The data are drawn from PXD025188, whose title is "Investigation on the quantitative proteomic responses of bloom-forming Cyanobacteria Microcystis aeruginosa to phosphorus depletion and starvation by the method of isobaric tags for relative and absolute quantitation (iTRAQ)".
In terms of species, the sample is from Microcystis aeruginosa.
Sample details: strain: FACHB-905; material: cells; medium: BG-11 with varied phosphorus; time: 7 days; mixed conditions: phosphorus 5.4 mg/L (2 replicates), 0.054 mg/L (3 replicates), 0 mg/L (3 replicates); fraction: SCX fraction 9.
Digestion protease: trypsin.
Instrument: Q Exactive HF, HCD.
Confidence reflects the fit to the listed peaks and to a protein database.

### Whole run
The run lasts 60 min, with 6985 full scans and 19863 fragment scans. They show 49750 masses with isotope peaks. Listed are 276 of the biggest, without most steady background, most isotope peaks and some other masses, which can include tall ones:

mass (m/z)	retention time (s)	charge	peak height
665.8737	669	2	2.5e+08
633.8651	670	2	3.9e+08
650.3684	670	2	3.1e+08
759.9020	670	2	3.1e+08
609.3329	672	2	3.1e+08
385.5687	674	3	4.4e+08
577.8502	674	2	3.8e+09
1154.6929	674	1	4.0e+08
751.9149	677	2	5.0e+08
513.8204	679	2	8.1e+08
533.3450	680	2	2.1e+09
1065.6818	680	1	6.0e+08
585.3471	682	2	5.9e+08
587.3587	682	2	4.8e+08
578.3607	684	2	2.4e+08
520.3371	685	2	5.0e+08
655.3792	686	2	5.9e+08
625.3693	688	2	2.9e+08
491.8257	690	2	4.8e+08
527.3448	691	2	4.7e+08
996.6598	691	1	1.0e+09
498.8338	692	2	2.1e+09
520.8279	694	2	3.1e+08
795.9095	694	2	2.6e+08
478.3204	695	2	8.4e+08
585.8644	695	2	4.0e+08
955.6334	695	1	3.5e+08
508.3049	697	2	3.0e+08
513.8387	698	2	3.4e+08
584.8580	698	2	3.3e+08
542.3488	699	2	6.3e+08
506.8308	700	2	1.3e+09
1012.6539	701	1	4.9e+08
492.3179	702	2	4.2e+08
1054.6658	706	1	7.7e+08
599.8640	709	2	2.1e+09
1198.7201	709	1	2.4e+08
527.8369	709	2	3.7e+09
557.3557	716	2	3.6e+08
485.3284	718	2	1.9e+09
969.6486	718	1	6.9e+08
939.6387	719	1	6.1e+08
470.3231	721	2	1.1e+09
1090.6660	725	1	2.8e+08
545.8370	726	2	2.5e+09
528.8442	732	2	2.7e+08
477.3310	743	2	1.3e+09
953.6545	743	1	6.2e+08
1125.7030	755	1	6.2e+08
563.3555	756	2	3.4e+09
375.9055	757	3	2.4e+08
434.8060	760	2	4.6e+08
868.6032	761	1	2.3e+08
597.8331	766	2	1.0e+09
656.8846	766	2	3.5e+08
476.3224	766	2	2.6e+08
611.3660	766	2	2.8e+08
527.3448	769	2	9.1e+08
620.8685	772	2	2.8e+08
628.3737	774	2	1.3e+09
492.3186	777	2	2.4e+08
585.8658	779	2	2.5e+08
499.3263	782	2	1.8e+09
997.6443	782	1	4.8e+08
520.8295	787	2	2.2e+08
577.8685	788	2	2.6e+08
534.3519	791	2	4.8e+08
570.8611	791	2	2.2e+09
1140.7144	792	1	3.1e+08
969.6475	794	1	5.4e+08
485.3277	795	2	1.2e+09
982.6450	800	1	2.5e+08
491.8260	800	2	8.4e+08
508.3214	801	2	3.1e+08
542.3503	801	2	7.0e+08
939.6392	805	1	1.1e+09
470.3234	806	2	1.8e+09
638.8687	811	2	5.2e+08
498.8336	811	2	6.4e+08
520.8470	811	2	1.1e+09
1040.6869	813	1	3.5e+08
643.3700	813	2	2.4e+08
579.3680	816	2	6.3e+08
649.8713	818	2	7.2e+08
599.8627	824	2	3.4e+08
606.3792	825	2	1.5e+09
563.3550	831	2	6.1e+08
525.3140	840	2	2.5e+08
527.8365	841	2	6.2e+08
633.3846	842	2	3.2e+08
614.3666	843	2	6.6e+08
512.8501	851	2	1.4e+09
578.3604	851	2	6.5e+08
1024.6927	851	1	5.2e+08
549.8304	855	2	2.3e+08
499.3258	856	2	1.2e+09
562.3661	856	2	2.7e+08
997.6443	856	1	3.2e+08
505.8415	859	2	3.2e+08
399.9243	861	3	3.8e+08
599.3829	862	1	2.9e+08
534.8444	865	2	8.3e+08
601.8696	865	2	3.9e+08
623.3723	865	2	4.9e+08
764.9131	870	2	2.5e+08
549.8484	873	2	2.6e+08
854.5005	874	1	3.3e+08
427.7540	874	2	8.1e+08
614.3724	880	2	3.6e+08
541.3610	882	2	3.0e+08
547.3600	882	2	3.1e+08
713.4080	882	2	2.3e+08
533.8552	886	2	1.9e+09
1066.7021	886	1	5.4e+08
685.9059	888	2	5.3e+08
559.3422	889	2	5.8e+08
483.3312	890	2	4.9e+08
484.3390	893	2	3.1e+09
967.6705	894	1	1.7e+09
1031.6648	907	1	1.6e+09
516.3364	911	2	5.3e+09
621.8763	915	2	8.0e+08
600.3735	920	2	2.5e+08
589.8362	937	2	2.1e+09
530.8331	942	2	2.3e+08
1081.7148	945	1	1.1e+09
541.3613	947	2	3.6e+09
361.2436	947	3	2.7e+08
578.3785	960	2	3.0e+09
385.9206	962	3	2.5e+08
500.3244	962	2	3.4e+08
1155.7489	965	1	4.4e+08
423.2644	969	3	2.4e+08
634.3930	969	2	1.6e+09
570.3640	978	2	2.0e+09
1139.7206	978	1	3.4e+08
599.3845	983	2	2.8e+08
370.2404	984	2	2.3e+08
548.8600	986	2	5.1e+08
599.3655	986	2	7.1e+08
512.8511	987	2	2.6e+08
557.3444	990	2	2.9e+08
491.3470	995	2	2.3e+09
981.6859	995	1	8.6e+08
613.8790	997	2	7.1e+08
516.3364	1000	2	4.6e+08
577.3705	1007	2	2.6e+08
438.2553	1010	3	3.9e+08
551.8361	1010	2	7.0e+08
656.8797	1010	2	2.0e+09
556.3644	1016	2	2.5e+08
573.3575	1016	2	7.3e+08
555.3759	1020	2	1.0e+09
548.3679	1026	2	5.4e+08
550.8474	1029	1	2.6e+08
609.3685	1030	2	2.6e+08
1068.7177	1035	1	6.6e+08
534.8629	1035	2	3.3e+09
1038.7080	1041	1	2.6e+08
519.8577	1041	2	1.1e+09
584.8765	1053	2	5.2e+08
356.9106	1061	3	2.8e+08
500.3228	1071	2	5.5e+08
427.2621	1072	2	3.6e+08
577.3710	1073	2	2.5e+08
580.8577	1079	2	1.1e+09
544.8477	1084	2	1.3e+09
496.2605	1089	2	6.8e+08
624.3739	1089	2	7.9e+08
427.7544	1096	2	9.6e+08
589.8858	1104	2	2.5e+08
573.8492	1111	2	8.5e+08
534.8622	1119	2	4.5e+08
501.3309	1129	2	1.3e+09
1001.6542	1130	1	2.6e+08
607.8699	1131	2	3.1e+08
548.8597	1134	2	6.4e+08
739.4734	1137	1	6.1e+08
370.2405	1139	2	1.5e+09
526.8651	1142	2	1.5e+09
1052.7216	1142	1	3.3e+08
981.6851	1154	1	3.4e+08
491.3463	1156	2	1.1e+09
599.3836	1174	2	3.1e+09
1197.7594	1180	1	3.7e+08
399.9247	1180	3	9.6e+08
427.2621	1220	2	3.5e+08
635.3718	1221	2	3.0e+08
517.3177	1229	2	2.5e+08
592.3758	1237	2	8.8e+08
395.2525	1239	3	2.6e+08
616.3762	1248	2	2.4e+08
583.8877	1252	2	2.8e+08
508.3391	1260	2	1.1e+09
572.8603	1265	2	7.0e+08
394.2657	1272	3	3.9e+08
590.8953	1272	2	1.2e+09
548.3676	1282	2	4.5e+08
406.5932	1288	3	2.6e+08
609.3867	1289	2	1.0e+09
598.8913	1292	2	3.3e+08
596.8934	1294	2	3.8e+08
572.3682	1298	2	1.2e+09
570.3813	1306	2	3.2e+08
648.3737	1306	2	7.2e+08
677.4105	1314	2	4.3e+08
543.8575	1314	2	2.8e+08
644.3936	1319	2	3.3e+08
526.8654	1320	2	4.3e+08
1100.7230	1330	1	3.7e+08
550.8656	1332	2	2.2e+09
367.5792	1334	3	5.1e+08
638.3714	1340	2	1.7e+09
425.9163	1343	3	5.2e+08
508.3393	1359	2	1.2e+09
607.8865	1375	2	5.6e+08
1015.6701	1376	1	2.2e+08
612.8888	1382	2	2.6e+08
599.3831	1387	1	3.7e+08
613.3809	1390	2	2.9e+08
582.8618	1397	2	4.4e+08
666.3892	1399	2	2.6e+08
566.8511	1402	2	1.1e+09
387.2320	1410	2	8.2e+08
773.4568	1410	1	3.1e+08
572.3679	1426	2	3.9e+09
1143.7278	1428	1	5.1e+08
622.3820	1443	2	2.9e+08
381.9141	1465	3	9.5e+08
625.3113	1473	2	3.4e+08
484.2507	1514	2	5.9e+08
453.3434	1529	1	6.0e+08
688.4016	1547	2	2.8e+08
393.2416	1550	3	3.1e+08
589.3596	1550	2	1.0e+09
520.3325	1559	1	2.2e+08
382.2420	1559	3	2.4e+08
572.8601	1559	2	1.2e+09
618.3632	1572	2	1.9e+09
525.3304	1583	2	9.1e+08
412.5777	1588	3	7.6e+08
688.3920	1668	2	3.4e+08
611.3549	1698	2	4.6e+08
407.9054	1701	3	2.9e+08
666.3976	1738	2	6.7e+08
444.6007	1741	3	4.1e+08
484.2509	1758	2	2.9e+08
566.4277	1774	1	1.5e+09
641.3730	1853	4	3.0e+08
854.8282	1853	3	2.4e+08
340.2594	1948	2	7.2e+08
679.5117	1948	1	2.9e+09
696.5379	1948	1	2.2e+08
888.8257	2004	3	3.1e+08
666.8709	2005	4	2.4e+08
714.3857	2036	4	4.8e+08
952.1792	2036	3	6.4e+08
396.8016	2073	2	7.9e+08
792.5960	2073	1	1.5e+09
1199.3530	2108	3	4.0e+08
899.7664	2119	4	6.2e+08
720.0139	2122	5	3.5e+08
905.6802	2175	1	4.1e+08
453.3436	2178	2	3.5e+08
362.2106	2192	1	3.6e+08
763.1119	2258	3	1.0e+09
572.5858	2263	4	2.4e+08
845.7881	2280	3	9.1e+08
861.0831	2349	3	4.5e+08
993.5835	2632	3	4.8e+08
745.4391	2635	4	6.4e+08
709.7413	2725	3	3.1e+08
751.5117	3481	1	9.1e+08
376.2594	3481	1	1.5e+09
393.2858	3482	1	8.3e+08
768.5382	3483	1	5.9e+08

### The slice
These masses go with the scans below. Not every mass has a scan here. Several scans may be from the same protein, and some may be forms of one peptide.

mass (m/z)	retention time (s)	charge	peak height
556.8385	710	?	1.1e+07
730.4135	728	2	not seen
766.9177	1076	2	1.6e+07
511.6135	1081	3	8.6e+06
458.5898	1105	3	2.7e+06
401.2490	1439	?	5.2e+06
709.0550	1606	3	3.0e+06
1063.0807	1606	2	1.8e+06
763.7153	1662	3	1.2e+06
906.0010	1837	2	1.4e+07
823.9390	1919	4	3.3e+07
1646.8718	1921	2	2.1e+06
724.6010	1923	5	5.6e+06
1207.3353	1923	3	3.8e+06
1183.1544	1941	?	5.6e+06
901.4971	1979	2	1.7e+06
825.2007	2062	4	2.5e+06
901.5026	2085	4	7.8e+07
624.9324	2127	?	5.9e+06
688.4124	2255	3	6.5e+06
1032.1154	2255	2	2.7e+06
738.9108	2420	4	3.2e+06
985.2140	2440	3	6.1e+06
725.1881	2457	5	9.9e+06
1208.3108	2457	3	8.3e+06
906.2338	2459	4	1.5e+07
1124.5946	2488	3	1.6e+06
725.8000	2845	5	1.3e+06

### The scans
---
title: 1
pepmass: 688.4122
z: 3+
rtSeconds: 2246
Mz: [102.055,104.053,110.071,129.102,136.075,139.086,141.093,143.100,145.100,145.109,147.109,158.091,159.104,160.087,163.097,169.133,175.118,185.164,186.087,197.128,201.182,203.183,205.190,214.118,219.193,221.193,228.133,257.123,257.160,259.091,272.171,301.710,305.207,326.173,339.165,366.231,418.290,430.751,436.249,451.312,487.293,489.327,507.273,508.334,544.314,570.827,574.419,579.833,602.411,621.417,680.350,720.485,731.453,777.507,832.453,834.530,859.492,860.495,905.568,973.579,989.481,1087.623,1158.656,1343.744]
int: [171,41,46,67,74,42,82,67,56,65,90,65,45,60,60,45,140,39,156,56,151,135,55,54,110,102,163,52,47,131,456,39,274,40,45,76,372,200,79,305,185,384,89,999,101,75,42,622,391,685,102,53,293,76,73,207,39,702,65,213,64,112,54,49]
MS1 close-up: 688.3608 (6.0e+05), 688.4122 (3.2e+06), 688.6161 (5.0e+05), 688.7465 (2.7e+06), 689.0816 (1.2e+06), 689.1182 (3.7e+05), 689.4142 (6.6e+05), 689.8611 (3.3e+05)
Match: (itraq8)-LAIEEINAAGGVLGK(itraq8) (high)
From: ABC-type urea transport system substrate-binding protein (MAE_06220, B0JPD3)
Fragment matches: 451.312 [y1], 508.334 [y2], 621.417 [y3], 720.485 [y4], 777.507 [y5], 834.530 [y6], 905.568 [y7], 418.290 [b1], 489.327 [b2], 602.411 [b3], 731.453 [b4], 860.495 [b5], 973.579 [b6], 1087.623 [b7], 1158.656 [b8], 1343.744 [b11], 574.419 [a3], 158.091 [int(NA-CO)], 186.087 [int(NA)], 214.118 [int(GGV)], 228.133 [int(IN)], 257.123 [int(NAA)], 259.091 [int(EE)], 102.055 [immonium E]

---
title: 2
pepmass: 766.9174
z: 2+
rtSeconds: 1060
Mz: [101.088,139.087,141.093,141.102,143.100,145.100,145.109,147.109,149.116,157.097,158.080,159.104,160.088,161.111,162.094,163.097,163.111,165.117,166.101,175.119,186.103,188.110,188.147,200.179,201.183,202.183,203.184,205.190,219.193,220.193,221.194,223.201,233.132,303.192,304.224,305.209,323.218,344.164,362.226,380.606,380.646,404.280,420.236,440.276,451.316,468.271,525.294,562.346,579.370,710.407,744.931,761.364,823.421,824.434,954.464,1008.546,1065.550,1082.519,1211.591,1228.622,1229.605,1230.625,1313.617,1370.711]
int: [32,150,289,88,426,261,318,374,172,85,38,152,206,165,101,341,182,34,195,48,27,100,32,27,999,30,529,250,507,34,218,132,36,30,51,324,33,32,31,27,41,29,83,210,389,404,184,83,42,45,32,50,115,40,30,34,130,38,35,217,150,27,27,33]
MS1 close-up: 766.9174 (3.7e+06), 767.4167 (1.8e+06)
Match: (itraq8)-YGPSNMQK(itraq8) (fairly high)
From: Phycobiliprotein ApcE (apcE, B0JW16)
Fragment matches: 451.316 [y1], 579.370 [y2], 710.407 [y3], 1008.546 [y6], 1065.550 [y7], 468.271 [b1], 525.294 [b2], 823.421 [b5], 954.464 [b6], 1082.519 [b7], 562.346 [y2-NH3], 440.276 [a1], 305.209 [intact tag]

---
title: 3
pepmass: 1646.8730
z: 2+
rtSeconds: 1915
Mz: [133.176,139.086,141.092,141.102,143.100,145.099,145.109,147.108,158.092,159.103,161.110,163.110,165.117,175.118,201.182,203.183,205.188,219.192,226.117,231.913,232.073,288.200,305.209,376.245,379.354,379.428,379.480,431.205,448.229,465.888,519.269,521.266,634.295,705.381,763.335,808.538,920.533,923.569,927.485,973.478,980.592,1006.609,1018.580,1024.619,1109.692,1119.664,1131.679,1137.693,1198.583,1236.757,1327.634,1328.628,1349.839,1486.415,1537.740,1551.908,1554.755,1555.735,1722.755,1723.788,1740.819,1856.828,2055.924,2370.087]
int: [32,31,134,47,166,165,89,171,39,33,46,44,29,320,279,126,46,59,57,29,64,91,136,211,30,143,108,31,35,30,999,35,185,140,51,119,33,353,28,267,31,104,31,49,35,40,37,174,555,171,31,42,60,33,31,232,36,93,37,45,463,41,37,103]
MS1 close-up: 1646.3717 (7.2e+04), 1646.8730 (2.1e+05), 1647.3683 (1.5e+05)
Match: (itraq8)-AK(itraq8)DTIVLSN(deam)GENIEPQPIEDAC(cam)LR selected as M+1 (fairly high)
From: Long-chain-fatty-acid CoA ligase (MAE_58850, B0JIZ9)
Fragment matches: 175.118 [y1], 288.200 [y2], 448.229 [y3], 519.269 [y4], 634.295 [y5], 763.335 [y6], 973.478 [y8], 1198.583 [y10], 1327.634 [y11], 1554.755 [y13], 1740.819 [y15], 2055.924 [y18], 376.245 [b1], 808.538 [b2], 923.569 [b3], 1024.619 [b4], 1137.693 [b5], 1236.757 [b6], 1349.839 [b7], 1551.908 [b9], 158.092 [y1-NH3], 431.205 [y3-NH3], 1537.740 [y13-NH3], 1723.788 [y15-NH3], 1006.609 [b4-H2O], 226.117 [int(PQ)], 232.073 [int(AC(cam))], 305.209 [intact tag], 1328.628 [y11 isotope]

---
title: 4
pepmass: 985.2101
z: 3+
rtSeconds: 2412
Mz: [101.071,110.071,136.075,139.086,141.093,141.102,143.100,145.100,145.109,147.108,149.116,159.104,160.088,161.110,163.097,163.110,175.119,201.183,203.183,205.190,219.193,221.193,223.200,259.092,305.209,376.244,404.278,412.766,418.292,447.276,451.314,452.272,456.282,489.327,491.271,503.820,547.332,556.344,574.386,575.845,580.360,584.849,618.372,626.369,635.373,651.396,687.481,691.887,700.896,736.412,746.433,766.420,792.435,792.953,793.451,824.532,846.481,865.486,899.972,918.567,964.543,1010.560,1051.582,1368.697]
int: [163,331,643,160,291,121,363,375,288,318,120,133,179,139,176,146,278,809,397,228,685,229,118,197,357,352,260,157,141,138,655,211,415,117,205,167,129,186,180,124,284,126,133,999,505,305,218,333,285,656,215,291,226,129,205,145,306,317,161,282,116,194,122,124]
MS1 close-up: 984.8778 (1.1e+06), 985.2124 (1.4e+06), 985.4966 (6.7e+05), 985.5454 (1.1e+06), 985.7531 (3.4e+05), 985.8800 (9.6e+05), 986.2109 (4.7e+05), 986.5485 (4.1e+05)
Match: (itraq8)-VGILHSLSGTMAISETSVVDAEK(itraq8) selected as M+1 (high)
From: ABC-type urea transport system substrate-binding protein (MAE_06220, B0JPD3)
Fragment matches: 451.314 [y1], 580.360 [y2], 651.396 [y3], 766.420 [y4], 865.486 [y5], 964.543 [y6], 1051.582 [y7], 1368.697 [y10], 404.278 [b1], 574.386 [b3], 824.532 [b5], 412.766 [b5++], 456.282 [b6++], 556.344 [b8++], 584.849 [b9++], 635.373 [b10++], 700.896 [b11++], 736.412 [b12++], 792.953 [b13++], 447.276 [b6-H2O++], 503.820 [b7-H2O++], 547.332 [b8-H2O++], 575.845 [b9-H2O++], 626.369 [b10-H2O++], 691.887 [b11-H2O++], 110.071 [immonium H], 305.209 [intact tag], 793.451 [b13++ isotope]

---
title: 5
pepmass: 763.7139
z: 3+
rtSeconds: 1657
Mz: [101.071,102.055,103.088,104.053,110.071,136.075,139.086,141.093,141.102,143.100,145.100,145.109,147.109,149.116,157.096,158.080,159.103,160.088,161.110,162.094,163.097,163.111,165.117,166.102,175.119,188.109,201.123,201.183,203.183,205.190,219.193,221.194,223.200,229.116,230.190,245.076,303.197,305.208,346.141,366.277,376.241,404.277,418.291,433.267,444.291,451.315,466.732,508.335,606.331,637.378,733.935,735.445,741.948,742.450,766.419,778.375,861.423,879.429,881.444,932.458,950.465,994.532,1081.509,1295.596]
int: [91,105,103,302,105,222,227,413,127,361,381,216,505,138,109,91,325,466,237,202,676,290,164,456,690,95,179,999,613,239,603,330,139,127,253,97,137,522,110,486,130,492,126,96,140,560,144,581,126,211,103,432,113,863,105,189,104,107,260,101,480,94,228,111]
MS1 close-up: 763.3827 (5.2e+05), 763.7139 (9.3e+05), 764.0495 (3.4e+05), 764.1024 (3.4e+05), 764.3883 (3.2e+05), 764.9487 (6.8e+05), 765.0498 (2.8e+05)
Match: (itraq8)-VSDGDTAMVDIDEEGK(itraq8) (high)
From: ATP-dependent Clp protease ATPase subunit (MAE_59550, B0JJ69)
Fragment matches: 451.315 [y1], 508.335 [y2], 637.378 [y3], 766.419 [y4], 881.444 [y5], 994.532 [y6], 404.277 [b1], 606.331 [b3], 778.375 [b5], 879.429 [b6], 950.465 [b7], 1081.509 [b8], 1295.596 [b10], 861.423 [b6-H2O], 932.458 [b7-H2O], 346.141 [int(MVD)], 102.055 [immonium E], 104.053 [immonium M], 305.208 [intact tag]

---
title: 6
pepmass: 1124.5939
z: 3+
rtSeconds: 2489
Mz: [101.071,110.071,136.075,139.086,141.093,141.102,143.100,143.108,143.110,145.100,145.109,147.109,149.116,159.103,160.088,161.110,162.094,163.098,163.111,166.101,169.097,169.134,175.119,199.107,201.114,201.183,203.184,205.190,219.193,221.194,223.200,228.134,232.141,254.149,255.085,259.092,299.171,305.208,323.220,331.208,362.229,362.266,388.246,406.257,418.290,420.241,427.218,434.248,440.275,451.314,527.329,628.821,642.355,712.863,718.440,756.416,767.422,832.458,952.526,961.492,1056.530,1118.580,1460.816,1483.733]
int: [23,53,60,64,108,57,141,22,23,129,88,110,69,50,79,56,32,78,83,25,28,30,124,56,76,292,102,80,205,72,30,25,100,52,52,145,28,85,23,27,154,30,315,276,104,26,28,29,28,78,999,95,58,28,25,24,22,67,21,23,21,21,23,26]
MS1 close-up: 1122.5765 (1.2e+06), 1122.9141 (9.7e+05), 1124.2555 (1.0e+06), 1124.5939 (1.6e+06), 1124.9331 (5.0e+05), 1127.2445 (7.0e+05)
Match: (itraq8)-TPTLDEFGSNLTQMASEGK(itraq8)LDPVVGR selected as M+1 (medium); else (itraq8)-TPTLDEFGSN(deam)LTQMASEGK(itraq8)LDPVVGR (very low); else (itraq8)-TPTLDEFGSNLTQ(deam)MASEGK(itraq8)LDPVVGR (very low)
From: ATP-dependent Clp protease ATPase subunit (MAE_59550, B0JJ69)
Fragment matches for the first candidate: 175.119 [y1], 232.141 [y2], 331.208 [y3], 527.329 [y5], 642.355 [y6], 1460.816 [y11], 406.257 [b1], 832.458 [b5], 1118.580 [precursor-NH3+++], 427.218 [int(PTLD)], 718.440 [int(GK(itraq8)LD)], 101.071 [immonium Q]

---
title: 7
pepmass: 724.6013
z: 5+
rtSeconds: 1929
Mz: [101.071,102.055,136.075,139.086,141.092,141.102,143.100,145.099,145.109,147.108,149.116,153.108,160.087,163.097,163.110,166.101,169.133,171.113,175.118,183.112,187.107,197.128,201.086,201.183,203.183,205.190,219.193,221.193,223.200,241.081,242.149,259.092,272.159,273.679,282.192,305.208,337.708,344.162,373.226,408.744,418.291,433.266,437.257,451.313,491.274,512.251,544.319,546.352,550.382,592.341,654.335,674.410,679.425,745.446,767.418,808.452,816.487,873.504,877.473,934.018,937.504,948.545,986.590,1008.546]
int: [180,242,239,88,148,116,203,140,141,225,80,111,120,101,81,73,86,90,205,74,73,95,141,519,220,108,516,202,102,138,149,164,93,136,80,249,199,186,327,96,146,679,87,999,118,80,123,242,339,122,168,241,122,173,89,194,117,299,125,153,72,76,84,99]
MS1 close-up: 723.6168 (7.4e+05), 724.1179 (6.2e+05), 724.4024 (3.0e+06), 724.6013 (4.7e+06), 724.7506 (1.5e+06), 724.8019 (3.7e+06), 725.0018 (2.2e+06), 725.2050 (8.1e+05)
Match: (itraq8)-QLQAAGLTPDK(itraq8)YPVM(ox)SVSVAEEEVK(itraq8) selected as M+1 (high)
From: ABC-type urea transport system substrate-binding protein (MAE_06220, B0JPD3)
Fragment matches: 451.313 [y1], 550.382 [y2], 679.425 [y3], 937.504 [y5], 1008.546 [y6], 433.266 [b1], 546.352 [b2], 674.410 [b3], 745.446 [b4], 816.487 [b5], 873.504 [b6], 986.590 [b7], 242.149 [int(AGL)], 272.159 [int(GLT)], 344.162 [int(PVM(ox))], 101.071 [immonium Q], 102.055 [immonium E], 136.075 [immonium Y], 305.208 [intact tag]

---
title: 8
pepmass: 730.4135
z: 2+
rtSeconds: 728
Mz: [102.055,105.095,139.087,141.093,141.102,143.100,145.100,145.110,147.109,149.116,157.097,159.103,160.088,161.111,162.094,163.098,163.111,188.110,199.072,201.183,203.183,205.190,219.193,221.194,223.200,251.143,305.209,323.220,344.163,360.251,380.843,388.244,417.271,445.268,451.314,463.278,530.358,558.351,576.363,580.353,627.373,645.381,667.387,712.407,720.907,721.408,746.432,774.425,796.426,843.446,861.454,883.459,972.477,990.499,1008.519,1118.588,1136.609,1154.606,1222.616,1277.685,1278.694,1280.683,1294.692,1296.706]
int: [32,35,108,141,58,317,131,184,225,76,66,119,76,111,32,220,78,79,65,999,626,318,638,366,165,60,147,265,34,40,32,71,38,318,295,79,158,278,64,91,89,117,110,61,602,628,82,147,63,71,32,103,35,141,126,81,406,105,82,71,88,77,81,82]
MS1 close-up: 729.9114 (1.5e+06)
Match: (itraq8)-TGLSESEK(itraq8) selected as M+1 (high)
From: Phycobiliprotein ApcE (apcE, B0JW16)
Fragment matches: 451.314 [y1], 580.353 [y2], 667.387 [y3], 796.426 [y4], 883.459 [y5], 463.278 [b2], 576.363 [b3], 445.268 [b2-H2O], 558.351 [b3-H2O], 645.381 [b4-H2O], 774.425 [b5-H2O], 861.454 [b6-H2O], 990.499 [b7-H2O], 720.907 [precursor-H2O++], 102.055 [immonium E], 305.209 [intact tag], 721.408 [precursor-H2O++ isotope]

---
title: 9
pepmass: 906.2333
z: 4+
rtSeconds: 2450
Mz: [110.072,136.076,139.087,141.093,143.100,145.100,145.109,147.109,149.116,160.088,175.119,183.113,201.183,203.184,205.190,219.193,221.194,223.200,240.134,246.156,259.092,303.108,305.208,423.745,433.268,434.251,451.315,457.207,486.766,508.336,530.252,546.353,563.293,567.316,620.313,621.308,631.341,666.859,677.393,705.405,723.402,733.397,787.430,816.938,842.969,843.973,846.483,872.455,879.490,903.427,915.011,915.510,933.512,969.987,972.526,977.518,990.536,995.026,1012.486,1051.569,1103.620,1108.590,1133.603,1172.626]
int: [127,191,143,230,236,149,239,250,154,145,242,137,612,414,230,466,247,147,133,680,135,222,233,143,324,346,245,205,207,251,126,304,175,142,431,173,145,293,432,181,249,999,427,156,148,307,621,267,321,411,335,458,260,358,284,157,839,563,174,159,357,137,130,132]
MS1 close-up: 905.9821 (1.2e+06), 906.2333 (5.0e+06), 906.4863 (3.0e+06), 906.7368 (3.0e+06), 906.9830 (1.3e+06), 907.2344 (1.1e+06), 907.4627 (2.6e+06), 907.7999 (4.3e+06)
Match: (itraq8)-EEGLLSGISSGANLC(cam)AAIQLAQRPENEGK(itraq8) selected as M+1 (high)
From: Cysteine synthase (cysK, B0JJZ9)
Fragment matches: 451.315 [y1], 508.336 [y2], 977.518 [y6], 1133.603 [y7], 567.316 [y7++], 631.341 [y8++], 666.859 [y9++], 723.402 [y10++], 787.430 [y11++], 843.973 [y12++], 879.490 [y13++], 915.011 [y14++], 995.026 [y15++], 1051.569 [y16++], 1108.590 [y17++], 1172.626 [y19++], 434.251 [b1], 563.293 [b2], 620.313 [b3], 733.397 [b4], 846.483 [b5], 933.512 [b6], 990.536 [b7], 1103.620 [b8], 246.156 [y2-NH3++], 915.510 [b6-H2O], 972.526 [b7-H2O], 705.405 [a4], 303.108 [int(C(cam)AA)]

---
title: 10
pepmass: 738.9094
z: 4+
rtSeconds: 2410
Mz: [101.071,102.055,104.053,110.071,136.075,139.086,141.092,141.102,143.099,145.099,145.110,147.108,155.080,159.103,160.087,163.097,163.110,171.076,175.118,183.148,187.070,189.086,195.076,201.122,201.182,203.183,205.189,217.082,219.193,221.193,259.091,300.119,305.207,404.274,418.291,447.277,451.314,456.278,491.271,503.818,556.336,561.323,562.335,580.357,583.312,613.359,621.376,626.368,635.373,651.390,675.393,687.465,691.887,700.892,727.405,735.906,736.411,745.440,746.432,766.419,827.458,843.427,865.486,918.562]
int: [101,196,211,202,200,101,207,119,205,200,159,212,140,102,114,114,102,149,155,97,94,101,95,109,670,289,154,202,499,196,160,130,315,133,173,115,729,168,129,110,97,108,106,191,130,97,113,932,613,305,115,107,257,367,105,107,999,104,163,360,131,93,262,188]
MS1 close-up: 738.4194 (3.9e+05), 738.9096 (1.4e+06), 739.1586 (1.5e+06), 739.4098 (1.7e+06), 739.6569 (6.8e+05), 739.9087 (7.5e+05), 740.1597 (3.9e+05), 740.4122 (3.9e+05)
Match: (itraq8)-VGILHSLSGTMAISETSVVDAEK(itraq8) (high)
From: ABC-type urea transport system substrate-binding protein (MAE_06220, B0JPD3)
Fragment matches: 451.314 [y1], 580.357 [y2], 651.390 [y3], 766.419 [y4], 865.486 [y5], 404.274 [b1], 687.465 [b4], 456.278 [b6++], 556.336 [b8++], 635.373 [b10++], 700.892 [b11++], 736.411 [b12++], 447.277 [b6-H2O++], 503.818 [b7-H2O++], 626.368 [b10-H2O++], 691.887 [b11-H2O++], 727.405 [b12-H2O++], 827.458 [b14-H2O++], 171.076 [int(TS-H2O)], 187.070 [int(DA)], 189.086 [int(TS)], 201.122 [int(SL)], 217.082 [int(SE)], 102.055 [immonium E], 104.053 [immonium M], 110.071 [immonium H], 305.207 [intact tag]

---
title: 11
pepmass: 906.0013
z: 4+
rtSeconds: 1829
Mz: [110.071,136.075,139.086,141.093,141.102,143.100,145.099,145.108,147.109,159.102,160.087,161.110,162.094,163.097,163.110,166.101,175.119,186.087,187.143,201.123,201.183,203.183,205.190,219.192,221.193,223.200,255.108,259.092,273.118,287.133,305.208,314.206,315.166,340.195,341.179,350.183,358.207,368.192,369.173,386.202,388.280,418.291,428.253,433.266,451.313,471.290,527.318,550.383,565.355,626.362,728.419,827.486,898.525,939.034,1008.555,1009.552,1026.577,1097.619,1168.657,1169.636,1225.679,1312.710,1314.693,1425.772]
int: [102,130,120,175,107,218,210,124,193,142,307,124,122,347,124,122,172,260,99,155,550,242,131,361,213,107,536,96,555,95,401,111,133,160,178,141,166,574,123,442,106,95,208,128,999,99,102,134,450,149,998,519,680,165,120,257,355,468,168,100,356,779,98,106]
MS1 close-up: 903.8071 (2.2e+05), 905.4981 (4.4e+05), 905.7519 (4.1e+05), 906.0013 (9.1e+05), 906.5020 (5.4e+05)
Match: (itraq8)-QLQAAGLTPDK(itraq8)YPVM(ox)SVSVAEEEVK(itraq8) selected as M+3 (very low)
From: ABC-type urea transport system substrate-binding protein (MAE_06220, B0JPD3), if the peptide is right
Fragment matches: 451.313 [y1], 550.383 [y2], 1008.555 [y6], 433.266 [b1], 728.419 [b4-NH3], 939.034 [b12-H2O++], 136.075 [immonium Y], 1009.552 [y6 isotope]

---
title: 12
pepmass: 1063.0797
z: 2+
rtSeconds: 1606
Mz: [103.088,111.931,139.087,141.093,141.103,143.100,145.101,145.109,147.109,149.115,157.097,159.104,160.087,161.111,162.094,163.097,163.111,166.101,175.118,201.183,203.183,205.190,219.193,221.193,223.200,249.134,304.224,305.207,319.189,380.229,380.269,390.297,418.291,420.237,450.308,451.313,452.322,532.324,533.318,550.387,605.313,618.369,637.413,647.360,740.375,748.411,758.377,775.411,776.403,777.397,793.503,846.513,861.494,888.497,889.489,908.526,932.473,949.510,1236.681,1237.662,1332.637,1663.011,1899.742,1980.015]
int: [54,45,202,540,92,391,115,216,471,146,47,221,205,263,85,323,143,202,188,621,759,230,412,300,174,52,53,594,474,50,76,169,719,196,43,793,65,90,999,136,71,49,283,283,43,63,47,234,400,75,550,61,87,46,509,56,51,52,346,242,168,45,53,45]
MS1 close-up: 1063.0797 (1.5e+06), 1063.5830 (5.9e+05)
Match: (itraq8)-LN(deam)NELPGSSN(deam)GVSVK(itraq8) (fairly high)
From: Phycobiliprotein ApcE (apcE, B0JW16)
Fragment matches: 451.313 [y1], 550.387 [y2], 637.413 [y3], 793.503 [y5], 908.526 [y6], 1236.681 [y10], 418.291 [b1], 533.318 [b2], 647.360 [b3], 776.403 [b4], 889.489 [b5], 1332.637 [b10], 390.297 [a1], 748.411 [a4], 861.494 [a5]

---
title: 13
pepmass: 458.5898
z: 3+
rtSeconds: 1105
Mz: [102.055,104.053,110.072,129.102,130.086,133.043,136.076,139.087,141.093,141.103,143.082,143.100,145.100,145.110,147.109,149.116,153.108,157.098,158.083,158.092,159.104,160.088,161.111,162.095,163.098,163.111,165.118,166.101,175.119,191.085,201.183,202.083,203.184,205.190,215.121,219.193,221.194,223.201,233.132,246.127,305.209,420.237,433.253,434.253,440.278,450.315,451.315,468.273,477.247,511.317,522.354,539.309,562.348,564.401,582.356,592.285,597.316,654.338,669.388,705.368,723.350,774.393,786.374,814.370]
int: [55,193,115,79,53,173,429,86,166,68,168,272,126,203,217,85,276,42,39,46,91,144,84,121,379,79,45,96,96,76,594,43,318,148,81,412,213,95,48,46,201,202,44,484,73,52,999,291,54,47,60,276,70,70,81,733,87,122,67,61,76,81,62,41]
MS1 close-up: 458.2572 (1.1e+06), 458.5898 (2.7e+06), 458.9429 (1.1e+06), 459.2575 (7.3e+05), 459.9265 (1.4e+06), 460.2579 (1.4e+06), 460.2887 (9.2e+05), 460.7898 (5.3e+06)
Match: (itraq8)-N(deam)GDISMK(itraq8) (high)
From: Phycobiliprotein ApcE (apcE, B0JW16)
Fragment matches: 451.315 [y1], 582.356 [y2], 669.388 [y3], 420.237 [b1], 592.285 [b3], 705.368 [b4], 774.393 [b5-H2O], 104.053 [immonium M], 305.209 [intact tag]

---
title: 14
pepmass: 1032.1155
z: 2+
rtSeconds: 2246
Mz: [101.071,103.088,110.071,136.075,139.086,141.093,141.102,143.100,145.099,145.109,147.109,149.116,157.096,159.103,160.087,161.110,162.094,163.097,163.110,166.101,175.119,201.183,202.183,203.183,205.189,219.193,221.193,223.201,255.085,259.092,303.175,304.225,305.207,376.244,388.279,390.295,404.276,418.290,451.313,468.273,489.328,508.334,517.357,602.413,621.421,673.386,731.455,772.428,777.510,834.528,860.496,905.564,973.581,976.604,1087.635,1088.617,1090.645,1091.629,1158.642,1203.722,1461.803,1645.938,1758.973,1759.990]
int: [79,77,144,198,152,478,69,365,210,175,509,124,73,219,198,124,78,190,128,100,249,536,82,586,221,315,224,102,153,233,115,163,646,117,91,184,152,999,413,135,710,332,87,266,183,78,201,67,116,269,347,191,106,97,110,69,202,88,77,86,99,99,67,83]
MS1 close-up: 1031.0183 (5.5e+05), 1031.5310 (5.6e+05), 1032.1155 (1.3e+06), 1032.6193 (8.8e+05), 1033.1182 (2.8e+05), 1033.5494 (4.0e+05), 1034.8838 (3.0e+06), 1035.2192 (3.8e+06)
Same neutral mass as scan 1, at another charge and at about the same time. The peaks in common include that scan's b7, b8, y1, y2, y3, y5, y6 and y7.
Match: (itraq8)-LAIEEINAAGGVLGK(itraq8) (high)
From: ABC-type urea transport system substrate-binding protein (MAE_06220, B0JPD3)
Fragment matches: 451.313 [y1], 508.334 [y2], 621.421 [y3], 777.510 [y5], 834.528 [y6], 905.564 [y7], 976.604 [y8], 1090.645 [y9], 1203.722 [y10], 1461.803 [y12], 1645.938 [y14], 418.290 [b1], 489.328 [b2], 602.413 [b3], 731.455 [b4], 860.496 [b5], 973.581 [b6], 1087.635 [b7], 1158.642 [b8], 390.295 [a1]

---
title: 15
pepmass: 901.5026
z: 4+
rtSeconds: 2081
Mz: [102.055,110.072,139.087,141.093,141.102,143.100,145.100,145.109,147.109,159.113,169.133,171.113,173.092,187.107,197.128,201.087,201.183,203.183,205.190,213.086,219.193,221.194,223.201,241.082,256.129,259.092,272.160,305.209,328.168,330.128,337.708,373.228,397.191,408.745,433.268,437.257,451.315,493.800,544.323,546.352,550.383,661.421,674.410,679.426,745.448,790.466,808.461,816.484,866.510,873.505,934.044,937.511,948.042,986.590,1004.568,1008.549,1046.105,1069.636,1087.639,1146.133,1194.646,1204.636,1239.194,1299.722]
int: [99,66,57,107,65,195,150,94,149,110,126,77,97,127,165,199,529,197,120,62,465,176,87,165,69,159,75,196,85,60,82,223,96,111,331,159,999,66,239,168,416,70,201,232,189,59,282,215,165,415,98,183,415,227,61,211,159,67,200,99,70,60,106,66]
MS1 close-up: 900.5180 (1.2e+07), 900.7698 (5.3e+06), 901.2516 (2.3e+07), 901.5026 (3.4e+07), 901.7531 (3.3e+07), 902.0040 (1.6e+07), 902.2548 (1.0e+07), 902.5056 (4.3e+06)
Match: (itraq8)-QLQAAGLTPDK(itraq8)YPVMSVSVAEEEVK(itraq8) selected as M+1 (high)
From: ABC-type urea transport system substrate-binding protein (MAE_06220, B0JPD3)
Fragment matches: 451.315 [y1], 550.383 [y2], 679.426 [y3], 808.461 [y4], 937.511 [y5], 1008.549 [y6], 1194.646 [y8], 433.268 [b1], 546.352 [b2], 674.410 [b3], 745.448 [b4], 816.484 [b5], 873.505 [b6], 986.590 [b7], 1087.639 [b8], 1299.722 [b10], 866.510 [b11++], 948.042 [b12++], 1046.105 [b14++], 661.421 [y3-H2O], 1146.133 [b16-H2O++], 159.113 [int(SV-CO)], 169.133 [int(PV-CO)], 171.113 [int(GL)], 173.092 [int(AE-CO)], 187.107 [int(SV)], 197.128 [int(PV)], 201.087 [int(AE)], 213.086 [int(PD)], 241.082 [int(EE-H2O)], 259.092 [int(EE)], 272.160 [int(GLT)], 328.168 [int(PVM)], 330.128 [int(AEE)], 1004.568 [int(PDK(itraq8)YPV)], 102.055 [immonium E], 305.209 [intact tag]

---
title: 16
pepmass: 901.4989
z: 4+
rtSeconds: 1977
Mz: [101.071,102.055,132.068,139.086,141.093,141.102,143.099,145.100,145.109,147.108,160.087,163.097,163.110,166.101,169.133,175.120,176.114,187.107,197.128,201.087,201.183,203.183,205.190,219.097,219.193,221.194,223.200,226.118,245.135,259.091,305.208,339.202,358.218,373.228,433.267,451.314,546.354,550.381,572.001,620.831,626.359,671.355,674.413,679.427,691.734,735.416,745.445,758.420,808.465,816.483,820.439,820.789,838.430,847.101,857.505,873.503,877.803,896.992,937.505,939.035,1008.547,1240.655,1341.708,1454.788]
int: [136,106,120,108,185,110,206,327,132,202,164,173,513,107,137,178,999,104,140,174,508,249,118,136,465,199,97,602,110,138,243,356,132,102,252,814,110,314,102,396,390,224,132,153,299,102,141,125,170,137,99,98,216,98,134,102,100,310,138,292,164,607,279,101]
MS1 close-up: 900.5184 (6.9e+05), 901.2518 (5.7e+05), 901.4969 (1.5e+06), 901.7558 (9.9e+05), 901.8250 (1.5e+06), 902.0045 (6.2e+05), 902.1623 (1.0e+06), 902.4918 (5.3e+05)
Match: (itraq8)-QLQAAGLTPDK(itraq8)YPVMSVSVAEEEVK(itraq8) selected as M+1 (high)
From: ABC-type urea transport system substrate-binding protein (MAE_06220, B0JPD3)
Fragment matches: 451.314 [y1], 550.381 [y2], 679.427 [y3], 808.465 [y4], 937.505 [y5], 1008.547 [y6], 433.267 [b1], 546.354 [b2], 674.413 [b3], 745.445 [b4], 816.483 [b5], 873.503 [b6], 857.505 [b11-H2O++], 939.035 [b12-H2O++], 896.992 [precursor-NH3++++], 101.071 [immonium Q], 102.055 [immonium E], 305.208 [intact tag]

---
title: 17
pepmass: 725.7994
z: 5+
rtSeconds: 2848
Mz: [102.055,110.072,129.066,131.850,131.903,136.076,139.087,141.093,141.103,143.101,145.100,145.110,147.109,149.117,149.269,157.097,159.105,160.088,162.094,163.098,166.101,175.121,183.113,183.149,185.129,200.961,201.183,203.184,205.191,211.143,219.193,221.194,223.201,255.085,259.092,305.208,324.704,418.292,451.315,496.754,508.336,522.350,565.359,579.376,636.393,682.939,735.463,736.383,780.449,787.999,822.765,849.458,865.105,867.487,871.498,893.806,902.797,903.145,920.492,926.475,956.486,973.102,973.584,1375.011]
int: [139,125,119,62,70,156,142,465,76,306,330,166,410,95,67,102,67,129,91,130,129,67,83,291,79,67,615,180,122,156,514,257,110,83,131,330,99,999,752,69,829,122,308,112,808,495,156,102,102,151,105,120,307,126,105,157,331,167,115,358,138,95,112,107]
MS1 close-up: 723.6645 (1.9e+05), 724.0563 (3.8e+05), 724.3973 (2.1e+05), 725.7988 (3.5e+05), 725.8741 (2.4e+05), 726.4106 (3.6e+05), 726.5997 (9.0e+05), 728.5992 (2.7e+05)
Match: (itraq8)-IFTGGSPMAYLEK(itraq8)PPVEEMAMVGAGK(itraq8) selected as M+2 (fairly high)
From: Phycobiliprotein ApcE (apcE, B0JW16)
Fragment matches: 451.315 [y1], 508.336 [y2], 579.376 [y3], 636.393 [y4], 735.463 [y5], 418.292 [b1], 565.359 [b2], 780.449 [b5], 867.487 [b6], 102.055 [immonium E], 136.076 [immonium Y], 305.208 [intact tag]

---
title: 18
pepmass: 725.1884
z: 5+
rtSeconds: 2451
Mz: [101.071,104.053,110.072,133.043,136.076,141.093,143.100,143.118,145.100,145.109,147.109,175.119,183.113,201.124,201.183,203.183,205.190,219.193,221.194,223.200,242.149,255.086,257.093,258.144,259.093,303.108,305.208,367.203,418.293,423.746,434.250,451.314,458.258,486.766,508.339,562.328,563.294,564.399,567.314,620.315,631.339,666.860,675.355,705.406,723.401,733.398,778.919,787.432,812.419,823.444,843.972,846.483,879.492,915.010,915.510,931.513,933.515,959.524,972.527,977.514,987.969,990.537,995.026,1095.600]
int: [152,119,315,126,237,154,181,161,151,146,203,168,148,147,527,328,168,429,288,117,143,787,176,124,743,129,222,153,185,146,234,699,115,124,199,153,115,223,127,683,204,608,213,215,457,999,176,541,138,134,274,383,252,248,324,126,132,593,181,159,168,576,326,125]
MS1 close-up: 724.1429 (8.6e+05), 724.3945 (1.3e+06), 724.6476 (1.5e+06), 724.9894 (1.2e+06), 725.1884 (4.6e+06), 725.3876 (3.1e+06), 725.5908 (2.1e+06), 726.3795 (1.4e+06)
Match: (itraq8)-EEGLLSGISSGANLC(cam)AAIQLAQRPENEGK(itraq8) selected as M+1 (fairly high); else (itraq8)-EEGLLSGISSGAN(deam)LC(cam)AAIQLAQRPENEGK(itraq8) (very low)
From: Cysteine synthase (cysK, B0JJZ9)
Fragment matches for the first candidate: 451.314 [y1], 508.339 [y2], 977.514 [y6], 567.314 [y7++], 631.339 [y8++], 666.860 [y9++], 723.401 [y10++], 787.432 [y11++], 843.972 [y12++], 879.492 [y13++], 915.010 [y14++], 995.026 [y15++], 434.250 [b1], 563.294 [b2], 620.315 [b3], 733.398 [b4], 846.483 [b5], 933.515 [b6], 990.537 [b7], 778.919 [y11-NH3++], 915.510 [b6-H2O], 972.527 [b7-H2O], 705.406 [a4], 183.113 [int(LS-H2O)], 201.124 [int(LS)], 242.149 [int(IQ)], 258.144 [int(LSG)], 101.071 [immonium Q], 133.043 [immonium C(cam)]

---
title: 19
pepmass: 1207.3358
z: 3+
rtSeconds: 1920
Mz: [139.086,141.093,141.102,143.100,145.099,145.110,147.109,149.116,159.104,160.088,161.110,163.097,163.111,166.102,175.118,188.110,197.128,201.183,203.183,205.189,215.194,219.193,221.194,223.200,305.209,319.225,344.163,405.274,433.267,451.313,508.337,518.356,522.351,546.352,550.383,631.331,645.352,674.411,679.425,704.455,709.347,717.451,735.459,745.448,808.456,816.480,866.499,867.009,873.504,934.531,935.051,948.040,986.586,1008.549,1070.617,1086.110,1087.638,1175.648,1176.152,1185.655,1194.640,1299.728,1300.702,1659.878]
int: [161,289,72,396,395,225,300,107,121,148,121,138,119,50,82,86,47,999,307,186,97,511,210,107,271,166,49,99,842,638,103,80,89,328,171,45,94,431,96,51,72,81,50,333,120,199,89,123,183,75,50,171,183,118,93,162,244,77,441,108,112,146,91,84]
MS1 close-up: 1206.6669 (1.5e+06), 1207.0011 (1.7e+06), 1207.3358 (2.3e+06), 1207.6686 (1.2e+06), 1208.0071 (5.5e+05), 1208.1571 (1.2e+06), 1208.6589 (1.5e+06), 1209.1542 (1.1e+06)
Match: (itraq8)-QLQAAGLTPDK(itraq8)YPVM(ox)SVSVAEEEVK(itraq8) selected as M+2 (high)
From: ABC-type urea transport system substrate-binding protein (MAE_06220, B0JPD3)
Fragment matches: 451.313 [y1], 550.383 [y2], 679.425 [y3], 808.456 [y4], 1008.549 [y6], 1194.640 [y8], 433.267 [b1], 546.352 [b2], 674.411 [b3], 745.448 [b4], 816.480 [b5], 873.504 [b6], 986.586 [b7], 1087.638 [b8], 1299.728 [b10], 866.499 [b11++], 948.040 [b12++], 1070.617 [b8-NH3], 405.274 [a1], 518.356 [a2], 717.451 [a4], 344.163 [int(PVM(ox))], 305.209 [intact tag]

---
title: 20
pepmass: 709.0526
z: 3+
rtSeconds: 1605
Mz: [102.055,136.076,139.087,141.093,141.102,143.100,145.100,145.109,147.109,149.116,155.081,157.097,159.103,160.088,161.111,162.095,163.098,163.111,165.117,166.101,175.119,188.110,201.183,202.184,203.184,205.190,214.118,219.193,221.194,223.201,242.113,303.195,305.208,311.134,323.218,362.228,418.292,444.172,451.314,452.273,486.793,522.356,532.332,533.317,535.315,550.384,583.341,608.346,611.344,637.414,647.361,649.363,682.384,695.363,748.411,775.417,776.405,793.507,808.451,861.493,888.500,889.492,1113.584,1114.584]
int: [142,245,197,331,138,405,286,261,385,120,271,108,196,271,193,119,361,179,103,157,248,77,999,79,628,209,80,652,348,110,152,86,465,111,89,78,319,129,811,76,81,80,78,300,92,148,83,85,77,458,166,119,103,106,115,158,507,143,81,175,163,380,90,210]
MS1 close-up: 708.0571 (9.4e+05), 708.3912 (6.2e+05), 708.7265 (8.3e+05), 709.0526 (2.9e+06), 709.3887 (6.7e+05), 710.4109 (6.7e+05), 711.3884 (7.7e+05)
The same neutral mass as scan 12, at another charge and at about the same time. Recurring here: that scan's b2, b3, b4, b5, y1, y2, y3 and y5.
Match: (itraq8)-LN(deam)NELPGSSN(deam)GVSVK(itraq8) (medium); else (itraq8)-LNN(deam)ELPGSSN(deam)GVSVK(itraq8) (very low)
From: Phycobiliprotein ApcE (apcE, B0JW16)
Fragment matches for the first candidate: 451.314 [y1], 550.384 [y2], 637.414 [y3], 793.507 [y5], 418.292 [b1], 533.317 [b2], 647.361 [b3], 776.405 [b4], 889.492 [b5], 1113.584 [b8-NH3], 748.411 [a4], 861.493 [a5], 242.113 [int(PGS)], 444.172 [int(PGSSN(deam))], 102.055 [immonium E], 305.208 [intact tag]

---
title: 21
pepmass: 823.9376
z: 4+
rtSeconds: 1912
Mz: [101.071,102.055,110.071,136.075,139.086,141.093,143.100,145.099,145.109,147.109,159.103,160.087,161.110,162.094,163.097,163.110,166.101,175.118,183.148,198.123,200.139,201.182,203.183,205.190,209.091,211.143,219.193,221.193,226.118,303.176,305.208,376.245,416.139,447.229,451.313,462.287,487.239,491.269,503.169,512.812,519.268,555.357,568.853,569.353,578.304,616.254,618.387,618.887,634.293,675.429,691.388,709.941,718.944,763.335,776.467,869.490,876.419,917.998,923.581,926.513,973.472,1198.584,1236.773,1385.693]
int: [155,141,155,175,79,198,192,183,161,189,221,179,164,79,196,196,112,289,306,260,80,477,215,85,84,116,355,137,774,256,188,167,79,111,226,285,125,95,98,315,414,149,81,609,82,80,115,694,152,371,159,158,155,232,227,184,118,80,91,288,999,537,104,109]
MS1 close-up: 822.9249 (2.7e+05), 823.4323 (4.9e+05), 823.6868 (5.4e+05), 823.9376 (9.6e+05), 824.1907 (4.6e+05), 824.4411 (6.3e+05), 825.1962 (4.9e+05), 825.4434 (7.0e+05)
Match: (itraq8)-AK(itraq8)DTIVLSN(deam)GENIEPQPIEDAC(cam)LR selected as M+1 (fairly high)
From: Long-chain-fatty-acid CoA ligase (MAE_58850, B0JIZ9)
Fragment matches: 175.118 [y1], 519.268 [y4], 634.293 [y5], 763.335 [y6], 876.419 [y7], 973.472 [y8], 487.239 [y8++], 1198.584 [y10], 376.245 [b1], 923.581 [b3], 462.287 [b3++], 512.812 [b4++], 569.353 [b5++], 1236.773 [b6], 618.887 [b6++], 675.429 [b7++], 718.944 [b8++], 776.467 [b9++], 869.490 [b11++], 926.513 [b12++], 709.941 [b8-H2O++], 917.998 [b12-NH3++], 183.148 [int(PI-CO)], 198.123 [int(PQ-CO)], 211.143 [int(PI)], 226.118 [int(PQ)], 416.139 [int(N(deam)GEN)], 101.071 [immonium Q], 102.055 [immonium E], 305.208 [intact tag]

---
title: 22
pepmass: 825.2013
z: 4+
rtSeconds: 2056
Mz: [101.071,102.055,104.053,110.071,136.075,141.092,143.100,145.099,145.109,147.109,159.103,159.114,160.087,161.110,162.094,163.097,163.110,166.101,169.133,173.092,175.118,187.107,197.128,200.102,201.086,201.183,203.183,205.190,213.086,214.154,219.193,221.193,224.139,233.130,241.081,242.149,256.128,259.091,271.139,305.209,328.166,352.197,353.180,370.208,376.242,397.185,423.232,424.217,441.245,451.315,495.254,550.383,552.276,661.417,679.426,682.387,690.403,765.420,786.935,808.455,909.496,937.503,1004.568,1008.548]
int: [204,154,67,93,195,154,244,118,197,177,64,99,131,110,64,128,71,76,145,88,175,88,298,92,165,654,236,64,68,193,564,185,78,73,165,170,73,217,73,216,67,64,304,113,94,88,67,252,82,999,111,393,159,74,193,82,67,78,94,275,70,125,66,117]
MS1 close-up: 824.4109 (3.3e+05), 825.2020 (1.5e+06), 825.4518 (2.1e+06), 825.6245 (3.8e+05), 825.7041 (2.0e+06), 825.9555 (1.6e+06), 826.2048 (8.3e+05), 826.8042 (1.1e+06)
Match: QLQAAGLTPDK(itraq8)YPVMSVSVAEEEVK(itraq8) (fairly high)
From: ABC-type urea transport system substrate-binding protein (MAE_06220, B0JPD3)
Fragment matches: 451.315 [y1], 550.383 [y2], 679.426 [y3], 937.503 [y5], 1008.548 [y6], 242.149 [b2], 370.208 [b3], 441.245 [b4], 682.387 [b7], 661.417 [y3-H2O], 224.139 [b2-H2O], 352.197 [b3-H2O], 353.180 [b3-NH3], 423.232 [b4-H2O], 424.217 [b4-NH3], 495.254 [b5-NH3], 552.276 [b6-NH3], 765.420 [b8-H2O], 786.935 [b12-H2O++], 101.071 [a1], 214.154 [a2], 169.133 [int(PV-CO)], 173.092 [int(AE-CO)], 187.107 [int(SV)], 197.128 [int(PV)], 200.102 [int(QA)], 201.086 [int(AE)], 213.086 [int(PD)], 241.081 [int(EE-H2O)], 259.091 [int(EE)], 271.139 [int(QAA)], 328.166 [int(PVM)], 1004.568 [int(PDK(itraq8)YPV)], 102.055 [immonium E], 104.053 [immonium M], 136.075 [immonium Y], 305.209 [intact tag]

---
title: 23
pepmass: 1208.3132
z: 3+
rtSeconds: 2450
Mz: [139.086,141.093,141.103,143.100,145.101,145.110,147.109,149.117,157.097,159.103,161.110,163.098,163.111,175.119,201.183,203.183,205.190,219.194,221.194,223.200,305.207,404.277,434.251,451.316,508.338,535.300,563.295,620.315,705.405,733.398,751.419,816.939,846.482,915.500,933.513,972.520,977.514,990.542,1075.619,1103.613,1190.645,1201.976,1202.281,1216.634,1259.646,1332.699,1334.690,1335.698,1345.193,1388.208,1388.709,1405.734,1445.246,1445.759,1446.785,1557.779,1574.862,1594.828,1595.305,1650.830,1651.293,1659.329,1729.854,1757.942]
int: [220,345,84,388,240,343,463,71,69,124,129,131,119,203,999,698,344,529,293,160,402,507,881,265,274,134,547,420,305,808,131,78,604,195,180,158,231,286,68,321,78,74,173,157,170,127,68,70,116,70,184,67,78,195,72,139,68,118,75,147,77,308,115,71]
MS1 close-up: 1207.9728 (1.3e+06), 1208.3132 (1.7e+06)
Match: (itraq8)-EEGLLSGISSGANLC(cam)AAIQLAQRPENEGK(itraq8) selected as M+2 (medium); else (itraq8)-EEGLLSGISSGAN(deam)LC(cam)AAIQLAQRPENEGK(itraq8) selected as M+1 (very low)
From: Cysteine synthase (cysK, B0JJZ9)
Fragment matches for the first candidate: 451.316 [y1], 508.338 [y2], 751.419 [y4], 977.514 [y6], 1332.699 [y9], 1259.646 [y21++], 1388.208 [y24++], 434.251 [b1], 563.295 [b2], 620.315 [b3], 733.398 [b4], 846.482 [b5], 933.513 [b6], 990.542 [b7], 1103.613 [b8], 1190.645 [b9], 1334.690 [b11], 1405.734 [b12], 1335.698 [y23-H2O++], 915.500 [b6-H2O], 972.520 [b7-H2O], 535.300 [a2], 705.405 [a4], 1075.619 [a8], 1201.976 [precursor-NH3+++], 1388.709 [y24++ isotope]

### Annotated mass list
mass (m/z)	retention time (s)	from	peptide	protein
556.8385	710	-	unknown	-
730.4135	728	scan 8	(itraq8)-TGLSESEK(itraq8) selected as M+1	apcE
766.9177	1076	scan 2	(itraq8)-YGPSNMQK(itraq8)	apcE
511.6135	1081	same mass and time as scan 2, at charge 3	(itraq8)-YGPSNMQK(itraq8)	apcE
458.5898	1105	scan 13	(itraq8)-N(deam)GDISMK(itraq8)	apcE
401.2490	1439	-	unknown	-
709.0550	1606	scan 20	(itraq8)-LN(deam)NELPGSSN(deam)GVSVK(itraq8) (site uncertain)	apcE
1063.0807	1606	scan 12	(itraq8)-LN(deam)NELPGSSN(deam)GVSVK(itraq8)	apcE
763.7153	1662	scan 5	(itraq8)-VSDGDTAMVDIDEEGK(itraq8)	ATP-dependent Clp protease ATPase subunit (B0JJ69)
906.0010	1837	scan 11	(itraq8)-QLQAAGLTPDK(itraq8)YPVM(ox)SVSVAEEEVK(itraq8) selected as M+3 (only a guess)	ABC-type urea transport system substrate-binding protein (B0JPD3), if the peptide is right
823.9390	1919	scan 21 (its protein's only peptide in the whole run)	(itraq8)-AK(itraq8)DTIVLSN(deam)GENIEPQPIEDAC(cam)LR selected as M+1	Long-chain-fatty-acid CoA ligase (B0JIZ9) (rests on one peptide)
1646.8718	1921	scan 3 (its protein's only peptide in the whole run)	(itraq8)-AK(itraq8)DTIVLSN(deam)GENIEPQPIEDAC(cam)LR selected as M+1	Long-chain-fatty-acid CoA ligase (B0JIZ9) (rests on one peptide)
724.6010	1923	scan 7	(itraq8)-QLQAAGLTPDK(itraq8)YPVM(ox)SVSVAEEEVK(itraq8) selected as M+1	ABC-type urea transport system substrate-binding protein (B0JPD3)
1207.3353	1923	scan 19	(itraq8)-QLQAAGLTPDK(itraq8)YPVM(ox)SVSVAEEEVK(itraq8) selected as M+2	ABC-type urea transport system substrate-binding protein (B0JPD3)
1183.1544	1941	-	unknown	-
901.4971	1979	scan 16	(itraq8)-QLQAAGLTPDK(itraq8)YPVMSVSVAEEEVK(itraq8) selected as M+1	ABC-type urea transport system substrate-binding protein (B0JPD3)
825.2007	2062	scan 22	QLQAAGLTPDK(itraq8)YPVMSVSVAEEEVK(itraq8)	ABC-type urea transport system substrate-binding protein (B0JPD3)
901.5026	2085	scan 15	(itraq8)-QLQAAGLTPDK(itraq8)YPVMSVSVAEEEVK(itraq8) selected as M+1	ABC-type urea transport system substrate-binding protein (B0JPD3)
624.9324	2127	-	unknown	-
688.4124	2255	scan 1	(itraq8)-LAIEEINAAGGVLGK(itraq8)	ABC-type urea transport system substrate-binding protein (B0JPD3)
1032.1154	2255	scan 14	(itraq8)-LAIEEINAAGGVLGK(itraq8)	ABC-type urea transport system substrate-binding protein (B0JPD3)
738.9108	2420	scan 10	(itraq8)-VGILHSLSGTMAISETSVVDAEK(itraq8)	ABC-type urea transport system substrate-binding protein (B0JPD3)
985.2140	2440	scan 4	(itraq8)-VGILHSLSGTMAISETSVVDAEK(itraq8) selected as M+1	ABC-type urea transport system substrate-binding protein (B0JPD3)
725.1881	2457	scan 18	(itraq8)-EEGLLSGISSGANLC(cam)AAIQLAQRPENEGK(itraq8) selected as M+1	cysK
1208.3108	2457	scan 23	(itraq8)-EEGLLSGISSGANLC(cam)AAIQLAQRPENEGK(itraq8) selected as M+2 (uncertain)	cysK
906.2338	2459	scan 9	(itraq8)-EEGLLSGISSGANLC(cam)AAIQLAQRPENEGK(itraq8) selected as M+1	cysK
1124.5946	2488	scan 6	(itraq8)-TPTLDEFGSNLTQMASEGK(itraq8)LDPVVGR selected as M+1 (uncertain)	ATP-dependent Clp protease ATPase subunit (B0JJ69)
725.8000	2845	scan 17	(itraq8)-IFTGGSPMAYLEK(itraq8)PPVEEMAMVGAGK(itraq8) selected as M+2	apcE

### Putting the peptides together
- Scans 1, 4, 7, 10, 14, 15, 16, 19 and 22: 3 peptides of ABC-type urea transport system substrate-binding protein (MAE_06220, B0JPD3). These scans cover residues 54-91 and 260-284 of its 438 residues. Scan 11 may belong here too.
- Scans 2, 8, 12, 13, 17 and 20: 5 peptides of Phycobiliprotein ApcE (apcE, B0JW16). These scans cover residues 75-100, 152-159, 279-286, 319-325 and 523-537 of its 901 residues.
- Scans 5 and 6: 2 peptides of ATP-dependent Clp protease ATPase subunit (MAE_59550, B0JJ69). These scans cover residues 160-185 and 789-804 of its 821 residues.